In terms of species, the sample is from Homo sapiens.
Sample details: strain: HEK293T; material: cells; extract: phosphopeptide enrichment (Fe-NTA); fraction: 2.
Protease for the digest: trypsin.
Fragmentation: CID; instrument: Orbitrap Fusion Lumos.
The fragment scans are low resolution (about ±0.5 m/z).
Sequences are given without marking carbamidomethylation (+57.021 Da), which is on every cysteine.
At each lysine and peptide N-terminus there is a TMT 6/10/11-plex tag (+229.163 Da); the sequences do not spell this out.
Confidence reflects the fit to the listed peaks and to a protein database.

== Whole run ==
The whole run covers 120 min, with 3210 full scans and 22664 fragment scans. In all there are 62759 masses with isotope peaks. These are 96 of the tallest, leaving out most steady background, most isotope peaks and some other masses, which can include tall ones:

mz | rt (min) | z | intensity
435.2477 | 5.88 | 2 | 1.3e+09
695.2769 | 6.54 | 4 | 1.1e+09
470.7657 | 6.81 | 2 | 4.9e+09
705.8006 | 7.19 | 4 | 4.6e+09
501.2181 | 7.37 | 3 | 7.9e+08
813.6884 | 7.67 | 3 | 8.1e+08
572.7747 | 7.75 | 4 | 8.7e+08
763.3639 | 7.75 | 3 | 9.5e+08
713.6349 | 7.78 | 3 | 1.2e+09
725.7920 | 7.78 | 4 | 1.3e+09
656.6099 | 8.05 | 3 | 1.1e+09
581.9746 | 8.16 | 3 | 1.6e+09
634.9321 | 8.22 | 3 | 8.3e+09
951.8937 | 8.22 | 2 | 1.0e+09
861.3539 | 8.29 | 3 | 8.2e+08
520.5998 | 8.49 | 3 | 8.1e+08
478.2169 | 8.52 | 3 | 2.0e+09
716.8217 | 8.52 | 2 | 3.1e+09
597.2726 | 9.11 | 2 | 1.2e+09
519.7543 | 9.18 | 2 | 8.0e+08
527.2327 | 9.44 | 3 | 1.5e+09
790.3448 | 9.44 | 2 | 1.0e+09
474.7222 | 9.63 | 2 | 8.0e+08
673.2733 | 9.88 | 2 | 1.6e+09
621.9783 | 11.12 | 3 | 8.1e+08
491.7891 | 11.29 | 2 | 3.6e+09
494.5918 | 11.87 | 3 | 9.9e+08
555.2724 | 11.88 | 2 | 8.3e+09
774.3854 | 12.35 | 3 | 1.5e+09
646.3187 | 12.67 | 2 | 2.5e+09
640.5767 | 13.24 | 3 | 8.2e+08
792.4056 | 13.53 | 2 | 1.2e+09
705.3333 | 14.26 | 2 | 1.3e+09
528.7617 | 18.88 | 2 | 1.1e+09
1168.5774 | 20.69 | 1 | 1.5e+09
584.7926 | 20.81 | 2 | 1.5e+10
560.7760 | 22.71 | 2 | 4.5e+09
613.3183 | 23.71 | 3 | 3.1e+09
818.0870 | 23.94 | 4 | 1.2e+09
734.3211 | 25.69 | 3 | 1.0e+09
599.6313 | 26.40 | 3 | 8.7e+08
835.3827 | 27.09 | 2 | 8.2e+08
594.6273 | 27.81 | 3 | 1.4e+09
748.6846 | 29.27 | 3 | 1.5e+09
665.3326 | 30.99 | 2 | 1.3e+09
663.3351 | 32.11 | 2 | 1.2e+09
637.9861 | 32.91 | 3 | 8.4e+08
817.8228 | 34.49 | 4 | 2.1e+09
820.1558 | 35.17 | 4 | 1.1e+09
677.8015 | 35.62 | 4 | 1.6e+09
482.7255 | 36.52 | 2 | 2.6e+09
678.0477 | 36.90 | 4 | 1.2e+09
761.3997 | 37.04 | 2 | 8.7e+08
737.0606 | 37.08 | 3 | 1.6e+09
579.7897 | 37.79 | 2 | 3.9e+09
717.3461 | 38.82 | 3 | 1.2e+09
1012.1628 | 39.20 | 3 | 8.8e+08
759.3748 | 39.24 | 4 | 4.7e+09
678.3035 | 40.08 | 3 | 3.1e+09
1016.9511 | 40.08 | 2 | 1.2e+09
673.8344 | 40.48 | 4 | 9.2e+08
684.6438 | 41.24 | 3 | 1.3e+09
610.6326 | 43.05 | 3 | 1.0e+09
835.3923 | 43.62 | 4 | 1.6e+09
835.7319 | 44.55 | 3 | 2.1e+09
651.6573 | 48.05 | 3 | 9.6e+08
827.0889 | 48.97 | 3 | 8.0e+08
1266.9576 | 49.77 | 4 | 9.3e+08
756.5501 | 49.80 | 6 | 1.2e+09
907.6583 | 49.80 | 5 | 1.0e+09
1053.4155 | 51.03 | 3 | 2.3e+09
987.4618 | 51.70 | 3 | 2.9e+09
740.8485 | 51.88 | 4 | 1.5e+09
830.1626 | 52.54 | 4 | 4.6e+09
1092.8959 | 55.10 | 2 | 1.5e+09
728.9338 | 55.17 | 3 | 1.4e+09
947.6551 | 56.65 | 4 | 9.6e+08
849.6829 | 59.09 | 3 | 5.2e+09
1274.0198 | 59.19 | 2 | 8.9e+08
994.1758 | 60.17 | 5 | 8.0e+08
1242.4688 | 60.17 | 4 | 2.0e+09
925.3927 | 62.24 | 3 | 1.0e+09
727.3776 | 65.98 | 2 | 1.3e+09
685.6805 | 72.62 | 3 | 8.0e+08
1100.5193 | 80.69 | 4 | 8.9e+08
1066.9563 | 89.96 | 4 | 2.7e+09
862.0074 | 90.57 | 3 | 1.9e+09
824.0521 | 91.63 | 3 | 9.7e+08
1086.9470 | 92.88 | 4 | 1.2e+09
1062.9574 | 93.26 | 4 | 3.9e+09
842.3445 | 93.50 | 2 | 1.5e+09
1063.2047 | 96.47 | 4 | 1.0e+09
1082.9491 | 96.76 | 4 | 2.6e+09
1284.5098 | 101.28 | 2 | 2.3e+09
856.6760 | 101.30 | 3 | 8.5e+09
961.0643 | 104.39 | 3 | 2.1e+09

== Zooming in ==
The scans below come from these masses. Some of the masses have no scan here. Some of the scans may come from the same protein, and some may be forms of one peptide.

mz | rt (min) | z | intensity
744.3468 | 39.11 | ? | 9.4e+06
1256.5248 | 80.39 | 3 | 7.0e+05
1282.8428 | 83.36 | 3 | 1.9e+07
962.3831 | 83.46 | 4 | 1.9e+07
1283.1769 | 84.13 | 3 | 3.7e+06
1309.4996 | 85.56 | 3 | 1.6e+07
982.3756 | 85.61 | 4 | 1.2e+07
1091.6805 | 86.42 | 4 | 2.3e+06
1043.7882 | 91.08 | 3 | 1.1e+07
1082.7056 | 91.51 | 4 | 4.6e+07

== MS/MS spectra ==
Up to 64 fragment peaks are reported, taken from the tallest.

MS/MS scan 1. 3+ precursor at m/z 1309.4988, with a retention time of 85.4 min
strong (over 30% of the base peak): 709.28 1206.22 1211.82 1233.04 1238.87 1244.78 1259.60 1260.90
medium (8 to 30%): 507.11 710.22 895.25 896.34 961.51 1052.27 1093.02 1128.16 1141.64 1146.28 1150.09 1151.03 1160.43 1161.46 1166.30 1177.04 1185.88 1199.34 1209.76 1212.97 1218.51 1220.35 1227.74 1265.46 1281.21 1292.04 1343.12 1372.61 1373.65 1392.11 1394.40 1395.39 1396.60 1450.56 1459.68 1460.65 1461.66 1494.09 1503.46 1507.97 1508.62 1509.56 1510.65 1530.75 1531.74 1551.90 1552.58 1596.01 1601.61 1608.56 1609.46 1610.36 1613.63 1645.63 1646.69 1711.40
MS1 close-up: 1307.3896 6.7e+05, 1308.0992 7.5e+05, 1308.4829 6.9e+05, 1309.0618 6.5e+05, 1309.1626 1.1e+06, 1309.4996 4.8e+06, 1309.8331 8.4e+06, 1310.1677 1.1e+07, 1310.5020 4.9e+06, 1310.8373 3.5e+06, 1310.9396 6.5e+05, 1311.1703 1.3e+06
Matched peaks:
m/z 507.11: y(5)
m/z 709.28: y(7) +SD
m/z 895.25: y(9) +SV
m/z 1259.60: y(12) +NSY
m/z 1372.61: y(13) +I
m/z 1459.68: y(14) +S
m/z 1530.75: y(15) +A
m/z 1645.63: y(16) +D
m/z 1209.76: y(22)++
m/z 1166.30: b(7)
m/z 1281.21: b(8) +D
m/z 1394.40: b(9) +L
m/z 1509.56: b(10) +D
m/z 1608.56: b(11) +V
m/z 1141.64: b(16)++
m/z 1199.34: b(17)++ +D
m/z 1510.65: b(11)-H3PO4
m/z 961.51: b(14)-H3PO4++
m/z 1150.09: b(17)-H3PO4++
m/z 1160.43: y(21)++ or y(22)-H3PO4++
m/z 710.22: y(7) isotope
m/z 896.34: y(9) isotope
m/z 1373.65: y(13) isotope
m/z 1395.39: b(9) isotope
m/z 1531.74: y(15) isotope
m/z 1609.46: b(11) isotope
Sequences that fit:
1. RS(ph)SS(ph)EDDDLDVES(ph)DFDDASINSYSVSDGSTSR | doubtful
2. RS(ph)S(ph)SEDDDLDVES(ph)DFDDASINSYSVSDGSTSR | doubtful
3. RSS(ph)S(ph)EDDDLDVES(ph)DFDDASINSYSVSDGSTSR | doubtful
From: Chromodomain-helicase-DNA-binding protein 4 (CHD4, Q14839), if the peptide is right

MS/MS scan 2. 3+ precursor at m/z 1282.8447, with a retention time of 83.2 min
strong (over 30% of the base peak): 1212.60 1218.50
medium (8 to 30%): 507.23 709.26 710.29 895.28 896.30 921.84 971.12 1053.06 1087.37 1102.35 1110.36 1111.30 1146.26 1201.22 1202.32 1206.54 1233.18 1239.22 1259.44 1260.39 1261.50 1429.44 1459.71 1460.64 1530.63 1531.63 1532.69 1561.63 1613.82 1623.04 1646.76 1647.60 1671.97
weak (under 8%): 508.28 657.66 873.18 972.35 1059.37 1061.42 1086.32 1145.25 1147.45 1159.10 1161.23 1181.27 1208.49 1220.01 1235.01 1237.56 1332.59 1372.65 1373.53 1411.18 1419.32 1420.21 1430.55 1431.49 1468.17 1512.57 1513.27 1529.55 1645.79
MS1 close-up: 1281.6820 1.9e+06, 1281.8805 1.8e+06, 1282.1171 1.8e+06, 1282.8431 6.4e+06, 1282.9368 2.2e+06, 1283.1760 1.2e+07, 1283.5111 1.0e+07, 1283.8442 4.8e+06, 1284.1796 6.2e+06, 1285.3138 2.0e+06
Matched peaks:
m/z 507.23: y(5)
m/z 709.26: y(7) +SD
m/z 895.28: y(9) +SV
m/z 1259.44: y(12) +NSY
m/z 1372.65: y(13) +I
m/z 1459.71: y(14) +S
m/z 1530.63: y(15) +A
m/z 1645.79: y(16) +D
m/z 1647.60: y(30)++
m/z 971.12: b(6)
m/z 1086.32: b(7) +D
m/z 657.66: b(9)++ +DL
m/z 1429.44: b(10) +D
m/z 1159.10: b(17)++
m/z 1512.57: y(15)-H2O
m/z 1218.50: y(23)-H3PO4++
m/z 921.84: b(14)-H3PO4++
m/z 1110.36: b(17)-H3PO4++
m/z 1201.22: b(8) or y(22)-NH3++
m/z 508.28: y(5) isotope
m/z 1373.53: y(13) isotope
Sequences that fit:
1. RS(ph)SSEDDDLDVES(ph)DFDDASINSYSVSDGSTSR | doubtful
2. RSSS(ph)EDDDLDVES(ph)DFDDASINSYSVSDGSTSR | doubtful
3. RSS(ph)SEDDDLDVES(ph)DFDDASINSYSVSDGSTSR | doubtful
From: Chromodomain-helicase-DNA-binding protein 4 (CHD4, Q14839)

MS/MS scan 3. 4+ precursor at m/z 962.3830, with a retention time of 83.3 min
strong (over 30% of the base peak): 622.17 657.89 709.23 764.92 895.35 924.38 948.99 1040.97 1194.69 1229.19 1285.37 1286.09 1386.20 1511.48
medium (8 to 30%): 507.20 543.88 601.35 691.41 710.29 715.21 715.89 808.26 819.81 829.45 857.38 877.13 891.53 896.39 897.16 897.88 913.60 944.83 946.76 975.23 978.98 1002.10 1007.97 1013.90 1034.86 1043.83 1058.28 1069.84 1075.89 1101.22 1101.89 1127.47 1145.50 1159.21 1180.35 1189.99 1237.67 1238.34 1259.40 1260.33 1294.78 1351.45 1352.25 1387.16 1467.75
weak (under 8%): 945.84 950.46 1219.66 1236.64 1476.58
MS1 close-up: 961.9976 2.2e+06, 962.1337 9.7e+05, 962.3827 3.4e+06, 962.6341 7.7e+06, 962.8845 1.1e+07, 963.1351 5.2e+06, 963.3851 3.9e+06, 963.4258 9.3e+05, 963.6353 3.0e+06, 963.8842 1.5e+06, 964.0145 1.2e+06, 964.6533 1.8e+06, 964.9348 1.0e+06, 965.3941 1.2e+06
Matched peaks:
m/z 507.20: y(5)
m/z 622.17: y(6) +D
m/z 709.23: y(7) +S
m/z 808.26: y(8) +V
m/z 895.35: y(9) +S
m/z 1259.40: y(12) +NSY
m/z 543.88: b(7)++
m/z 601.35: b(8)++ +D
m/z 657.89: b(9)++ +L
m/z 715.21: b(10)++ +D
m/z 764.92: b(11)++ +V
m/z 829.45: b(12)++ +E
m/z 1043.83: b(15)++ +S(ph)DF
m/z 1101.22: b(16)++ +D
m/z 1194.69: b(18)++ +DA
m/z 1238.34: b(19)++ +S
m/z 1351.45: b(21)++ +IN
m/z 1476.58: b(23)++ +SY
m/z 1127.47: y(11)-H2O
m/z 715.89: b(11)-H3PO4++
m/z 1285.37: b(20)-H2O++
m/z 1386.20: b(22)-H2O++
m/z 1058.28: y(10) or a(7)
m/z 1145.50: y(11) or b(18)-H3PO4++
m/z 710.29: y(7) isotope
m/z 896.39: y(9) isotope
m/z 1260.33: y(12) isotope
Sequences that fit:
1. RSSS(ph)EDDDLDVES(ph)DFDDASINSYSVSDGSTSR | doubtful
2. RSS(ph)SEDDDLDVES(ph)DFDDASINSYSVSDGSTSR | doubtful
3. RS(ph)SSEDDDLDVES(ph)DFDDASINSYSVSDGSTSR | doubtful
4. RSSS(ph)EDDDLDVESDFDDAS(ph)INSYSVSDGSTSR | doubtful
From: Chromodomain-helicase-DNA-binding protein 4 (CHD4, Q14839), if the peptide is right

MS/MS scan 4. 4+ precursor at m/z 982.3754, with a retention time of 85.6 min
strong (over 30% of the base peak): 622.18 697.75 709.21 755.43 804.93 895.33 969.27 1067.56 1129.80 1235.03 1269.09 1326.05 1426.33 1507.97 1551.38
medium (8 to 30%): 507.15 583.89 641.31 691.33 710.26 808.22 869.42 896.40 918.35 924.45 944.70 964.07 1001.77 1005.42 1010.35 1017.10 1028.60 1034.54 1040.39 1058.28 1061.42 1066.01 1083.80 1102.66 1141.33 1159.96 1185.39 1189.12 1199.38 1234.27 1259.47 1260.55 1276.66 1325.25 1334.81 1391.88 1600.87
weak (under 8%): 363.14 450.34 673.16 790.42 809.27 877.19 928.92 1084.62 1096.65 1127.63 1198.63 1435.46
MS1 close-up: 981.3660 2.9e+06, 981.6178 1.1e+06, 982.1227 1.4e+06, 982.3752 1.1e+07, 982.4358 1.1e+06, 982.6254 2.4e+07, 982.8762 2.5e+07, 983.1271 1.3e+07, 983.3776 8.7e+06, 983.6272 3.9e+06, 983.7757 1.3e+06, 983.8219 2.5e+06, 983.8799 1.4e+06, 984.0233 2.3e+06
Matched peaks:
m/z 363.14: y(3) +TSR
m/z 507.15: y(5) +GS
m/z 622.18: y(6) +D
m/z 709.21: y(7) +S
m/z 808.22: y(8) +V
m/z 895.33: y(9) +S
m/z 1058.28: y(10) +Y
m/z 1259.47: y(12) +NS
m/z 1159.96: y(21)++
m/z 583.89: b(7)++
m/z 641.31: b(8)++ +D
m/z 697.75: b(9)++ +L
m/z 755.43: b(10)++ +D
m/z 804.93: b(11)++ +V
m/z 869.42: b(12)++ +E
m/z 1010.35: b(14)++ +S(ph)D
m/z 1083.80: b(15)++ +F
m/z 1141.33: b(16)++ +D
m/z 1199.38: b(17)++ +D
m/z 1234.27: b(18)++ +A
m/z 1334.81: b(20)++ +SI
m/z 1391.88: b(21)++ +N
m/z 1435.46: b(22)++ +S
m/z 790.42: y(8)-H2O
m/z 877.19: y(9)-H2O
m/z 1040.39: y(10)-H2O
m/z 1185.39: b(18)-H3PO4++
m/z 1269.09: b(19)-H2O++
m/z 1507.97: b(23)-H2O++ or b(23)-NH3++
m/z 710.26: y(7) isotope
m/z 809.27: y(8) isotope
m/z 896.40: y(9) isotope
m/z 1260.55: y(12) isotope
Sequences that fit:
1. RS(ph)S(ph)SEDDDLDVES(ph)DFDDASINSYSVSDGSTSR | doubtful
2. RSS(ph)S(ph)EDDDLDVES(ph)DFDDASINSYSVSDGSTSR | doubtful
3. RS(ph)SS(ph)EDDDLDVES(ph)DFDDASINSYSVSDGSTSR | doubtful
From: Chromodomain-helicase-DNA-binding protein 4 (CHD4, Q14839)

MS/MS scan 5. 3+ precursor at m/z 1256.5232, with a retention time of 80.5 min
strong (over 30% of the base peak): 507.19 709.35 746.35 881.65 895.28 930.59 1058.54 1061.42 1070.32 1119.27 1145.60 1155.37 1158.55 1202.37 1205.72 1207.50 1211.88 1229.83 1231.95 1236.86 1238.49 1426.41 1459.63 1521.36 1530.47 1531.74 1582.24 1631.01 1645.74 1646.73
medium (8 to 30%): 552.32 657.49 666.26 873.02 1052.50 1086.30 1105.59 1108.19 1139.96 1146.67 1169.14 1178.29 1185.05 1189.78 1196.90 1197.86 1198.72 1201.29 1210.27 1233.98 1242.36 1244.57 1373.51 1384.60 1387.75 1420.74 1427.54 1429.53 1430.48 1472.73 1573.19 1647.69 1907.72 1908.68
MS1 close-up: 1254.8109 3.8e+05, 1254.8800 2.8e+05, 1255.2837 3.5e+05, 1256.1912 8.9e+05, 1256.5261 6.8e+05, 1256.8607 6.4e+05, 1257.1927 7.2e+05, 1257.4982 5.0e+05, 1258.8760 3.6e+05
Matched peaks:
m/z 507.19: y(5)
m/z 709.35: y(7) +SD
m/z 895.28: y(9) +SV
m/z 1058.54: y(10) +Y
m/z 1145.60: y(11) +S
m/z 1459.63: y(14) +SIN
m/z 1530.47: y(15) +A
m/z 1645.74: y(16) +D
m/z 1907.72: y(18) +FD
m/z 1086.30: b(7)
m/z 1201.29: b(8) +D
m/z 1429.53: b(10) +LD
m/z 873.02: b(13)++ +VES
m/z 930.59: b(14)++ +D
m/z 1061.42: b(16)++ +FD
m/z 1119.27: b(17)++ +D
m/z 1197.86: b(19)++ +AS
m/z 1573.19: b(26)++
m/z 1631.01: b(27)++ +D
m/z 1242.36: y(12)-NH3
m/z 552.32: b(8)-H3PO4++
m/z 666.26: b(10)-H3PO4++
m/z 1646.73: b(13)-H3PO4
m/z 1908.68: b(15)-H3PO4
m/z 1052.50: b(16)-H2O++
m/z 1070.32: b(17)-H3PO4++
m/z 1105.59: b(18)-H3PO4++
m/z 1205.72: b(20)-H3PO4++
m/z 1387.75: b(23)-H3PO4++
m/z 1146.67: y(11) isotope
m/z 1430.48: b(10) isotope
Sequences that fit:
1. RSSS(ph)EDDDLDVESDFDDASINSYSVSDGSTSR at M+1 | doubtful
2. RS(ph)SSEDDDLDVESDFDDASINSYSVSDGSTSR at M+1 | doubtful
3. RSS(ph)SEDDDLDVESDFDDASINSYSVSDGSTSR at M+1 | doubtful
From: Chromodomain-helicase-DNA-binding protein 4 (CHD4, Q14839)

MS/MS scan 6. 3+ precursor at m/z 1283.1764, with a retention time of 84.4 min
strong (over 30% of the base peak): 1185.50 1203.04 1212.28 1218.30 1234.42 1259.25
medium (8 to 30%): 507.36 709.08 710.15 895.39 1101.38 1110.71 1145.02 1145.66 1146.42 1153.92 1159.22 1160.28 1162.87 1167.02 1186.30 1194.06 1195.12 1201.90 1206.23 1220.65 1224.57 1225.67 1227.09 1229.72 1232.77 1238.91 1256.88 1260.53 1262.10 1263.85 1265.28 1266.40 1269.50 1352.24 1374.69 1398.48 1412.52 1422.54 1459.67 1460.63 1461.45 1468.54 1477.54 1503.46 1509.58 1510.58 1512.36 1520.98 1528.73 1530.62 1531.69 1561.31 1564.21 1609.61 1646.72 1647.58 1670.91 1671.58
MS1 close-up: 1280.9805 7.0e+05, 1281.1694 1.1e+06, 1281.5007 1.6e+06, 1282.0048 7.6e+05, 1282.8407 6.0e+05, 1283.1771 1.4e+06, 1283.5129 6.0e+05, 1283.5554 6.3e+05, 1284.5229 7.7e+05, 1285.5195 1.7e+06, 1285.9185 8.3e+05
Matched peaks:
m/z 507.36: y(5)
m/z 895.39: y(9)
m/z 1259.25: y(12) +NSY
m/z 1459.67: y(14) +SI
m/z 1530.62: y(15) +A
m/z 1160.28: y(21)++
m/z 1528.73: b(11)
m/z 1101.38: b(16)++
m/z 1159.22: b(17)++ +D
m/z 1670.91: b(27)++
m/z 1218.30: y(23)-H3PO4++
m/z 1412.52: b(10)-NH3
m/z 1510.58: b(11)-H2O
m/z 1185.50: b(18)-H2O++
m/z 1564.21: b(26)-H3PO4++
m/z 1145.66: b(18)-H3PO4++ or y(11)
m/z 1460.63: y(14) isotope
Sequences that fit:
1. RS(ph)SSEDDDLDVES(ph)DFDDASINSYSVSDGSTSR at M+1 | doubtful
2. RSSS(ph)EDDDLDVES(ph)DFDDASINSYSVSDGSTSR at M+1 | doubtful
3. RSS(ph)SEDDDLDVES(ph)DFDDASINSYSVSDGSTSR at M+1 | doubtful
4. RS(ph)SS(ph)EDDDLDVESDFDDASINSYSVSDGSTSR at M+1 | doubtful
From: Chromodomain-helicase-DNA-binding protein 4 (CHD4, Q14839), if the peptide is right

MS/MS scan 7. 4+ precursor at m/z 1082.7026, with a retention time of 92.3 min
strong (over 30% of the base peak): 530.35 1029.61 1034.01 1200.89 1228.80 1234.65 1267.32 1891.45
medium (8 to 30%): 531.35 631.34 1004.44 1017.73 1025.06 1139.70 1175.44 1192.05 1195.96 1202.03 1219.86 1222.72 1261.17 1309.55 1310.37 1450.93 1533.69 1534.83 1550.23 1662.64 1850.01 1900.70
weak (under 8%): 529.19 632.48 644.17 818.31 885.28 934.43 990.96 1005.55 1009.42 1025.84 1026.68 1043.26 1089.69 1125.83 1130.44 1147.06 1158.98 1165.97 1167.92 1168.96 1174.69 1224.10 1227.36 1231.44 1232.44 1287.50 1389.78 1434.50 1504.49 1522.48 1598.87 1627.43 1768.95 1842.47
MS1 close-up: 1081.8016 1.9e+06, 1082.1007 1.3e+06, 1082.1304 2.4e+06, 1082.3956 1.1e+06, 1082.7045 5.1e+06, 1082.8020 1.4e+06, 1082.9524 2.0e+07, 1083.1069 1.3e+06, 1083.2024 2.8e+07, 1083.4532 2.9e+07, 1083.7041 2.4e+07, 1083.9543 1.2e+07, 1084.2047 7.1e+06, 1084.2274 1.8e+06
Matched peaks:
m/z 530.35: y(3) +PGK
m/z 631.34: y(4) +T
m/z 934.43: y(13)++
m/z 990.96: y(14)++ +L
m/z 1900.70: y(31)++
m/z 1025.06: b(17)++
m/z 1089.69: b(18)++ +E
m/z 1174.69: b(20)++ +VA
m/z 1309.55: b(22)++ +LR
m/z 1533.69: b(25)++ +S(ph)DS(ph)
m/z 885.28: y(13)-H3PO4++
m/z 1195.96: y(18)-H2O++
m/z 531.35: y(3) isotope
m/z 632.48: y(4) isotope
Sequences that fit:
1. QLGDSSGEGPEFVEEEEEVALRS(ph)DS(ph)EGS(ph)DYTPGK | doubtful
2. QLGDSSGEGPEFVEEEEEVALRSDS(ph)EGS(ph)DY(ph)TPGK | doubtful
3. QLGDSSGEGPEFVEEEEEVALRS(ph)DS(ph)EGSDY(ph)TPGK | doubtful
4. QLGDSSGEGPEFVEEEEEVALRS(ph)DSEGS(ph)DY(ph)TPGK | doubtful
From: Chromodomain-helicase-DNA-binding protein 4 (CHD4, Q14839), if the peptide is right

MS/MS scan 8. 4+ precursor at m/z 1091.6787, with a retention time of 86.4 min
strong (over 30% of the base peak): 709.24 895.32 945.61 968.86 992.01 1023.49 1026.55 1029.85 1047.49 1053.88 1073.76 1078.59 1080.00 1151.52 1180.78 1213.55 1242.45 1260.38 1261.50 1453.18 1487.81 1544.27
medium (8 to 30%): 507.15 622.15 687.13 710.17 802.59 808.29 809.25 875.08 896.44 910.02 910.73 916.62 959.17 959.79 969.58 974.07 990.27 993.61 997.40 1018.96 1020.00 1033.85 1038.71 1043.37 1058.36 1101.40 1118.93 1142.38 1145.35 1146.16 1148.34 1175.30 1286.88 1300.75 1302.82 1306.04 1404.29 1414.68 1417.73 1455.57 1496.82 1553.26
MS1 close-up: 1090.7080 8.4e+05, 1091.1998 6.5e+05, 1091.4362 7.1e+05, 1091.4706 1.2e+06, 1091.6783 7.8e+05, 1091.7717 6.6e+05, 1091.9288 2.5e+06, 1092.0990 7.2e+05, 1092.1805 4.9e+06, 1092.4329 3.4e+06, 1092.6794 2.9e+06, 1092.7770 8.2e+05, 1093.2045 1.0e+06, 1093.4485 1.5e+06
Matched peaks:
m/z 507.15: y(5)
m/z 622.15: y(6) +D
m/z 709.24: y(7) +S
m/z 808.29: y(8) +V
m/z 895.32: y(9) +S
m/z 1058.36: y(10) +Y
m/z 1145.35: y(11) +S
m/z 802.59: b(8)++
m/z 916.62: b(10)++ +DL
m/z 974.07: b(11)++ +D
m/z 1023.49: b(12)++ +V
m/z 1302.82: b(16)++
m/z 1417.73: b(18)++ +DD
m/z 1453.18: b(19)++ +A
m/z 1496.82: b(20)++ +S
m/z 1553.26: b(21)++ +I
m/z 1073.76: b(22)+++ +N
m/z 1404.29: b(19)-H3PO4++
m/z 1544.27: b(21)-H2O++
m/z 687.13: y(13)++ or b(6)++
m/z 945.61: b(18)+++ or y(18)-H2O++
m/z 710.17: y(7) isotope
m/z 896.44: y(9) isotope
m/z 1146.16: y(11) isotope
Sequences that fit:
1. KRS(ph)S(ph)S(ph)EDDDLDVES(ph)DFDDASINSYSVSDGSTSR | tentative
2. KRS(ph)S(ph)S(ph)EDDDLDVESDFDDAS(ph)INSYSVSDGSTSR | doubtful
From: Chromodomain-helicase-DNA-binding protein 4 (CHD4, Q14839), if the peptide is right

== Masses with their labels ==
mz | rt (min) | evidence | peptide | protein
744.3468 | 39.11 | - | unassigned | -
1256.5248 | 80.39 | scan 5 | RSSS(ph)EDDDLDVESDFDDASINSYSVSDGSTSR at M+1 (site uncertain) | CHD4
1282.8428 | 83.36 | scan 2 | RS(ph)SSEDDDLDVES(ph)DFDDASINSYSVSDGSTSR (site uncertain) | CHD4
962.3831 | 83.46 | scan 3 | RSSS(ph)EDDDLDVES(ph)DFDDASINSYSVSDGSTSR (only a guess) | CHD4, if the peptide is right
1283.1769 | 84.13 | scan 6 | RS(ph)SSEDDDLDVES(ph)DFDDASINSYSVSDGSTSR at M+1 (only a guess) | CHD4, if the peptide is right
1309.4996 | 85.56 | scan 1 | RS(ph)SS(ph)EDDDLDVES(ph)DFDDASINSYSVSDGSTSR (only a guess) | CHD4, if the peptide is right
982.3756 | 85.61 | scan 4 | RS(ph)S(ph)SEDDDLDVES(ph)DFDDASINSYSVSDGSTSR (site uncertain) | CHD4
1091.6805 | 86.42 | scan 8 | KRS(ph)S(ph)S(ph)EDDDLDVES(ph)DFDDASINSYSVSDGSTSR (uncertain) | CHD4, if the peptide is right
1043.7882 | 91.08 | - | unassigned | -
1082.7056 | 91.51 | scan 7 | QLGDSSGEGPEFVEEEEEVALRS(ph)DS(ph)EGS(ph)DYTPGK (only a guess) | CHD4, if the peptide is right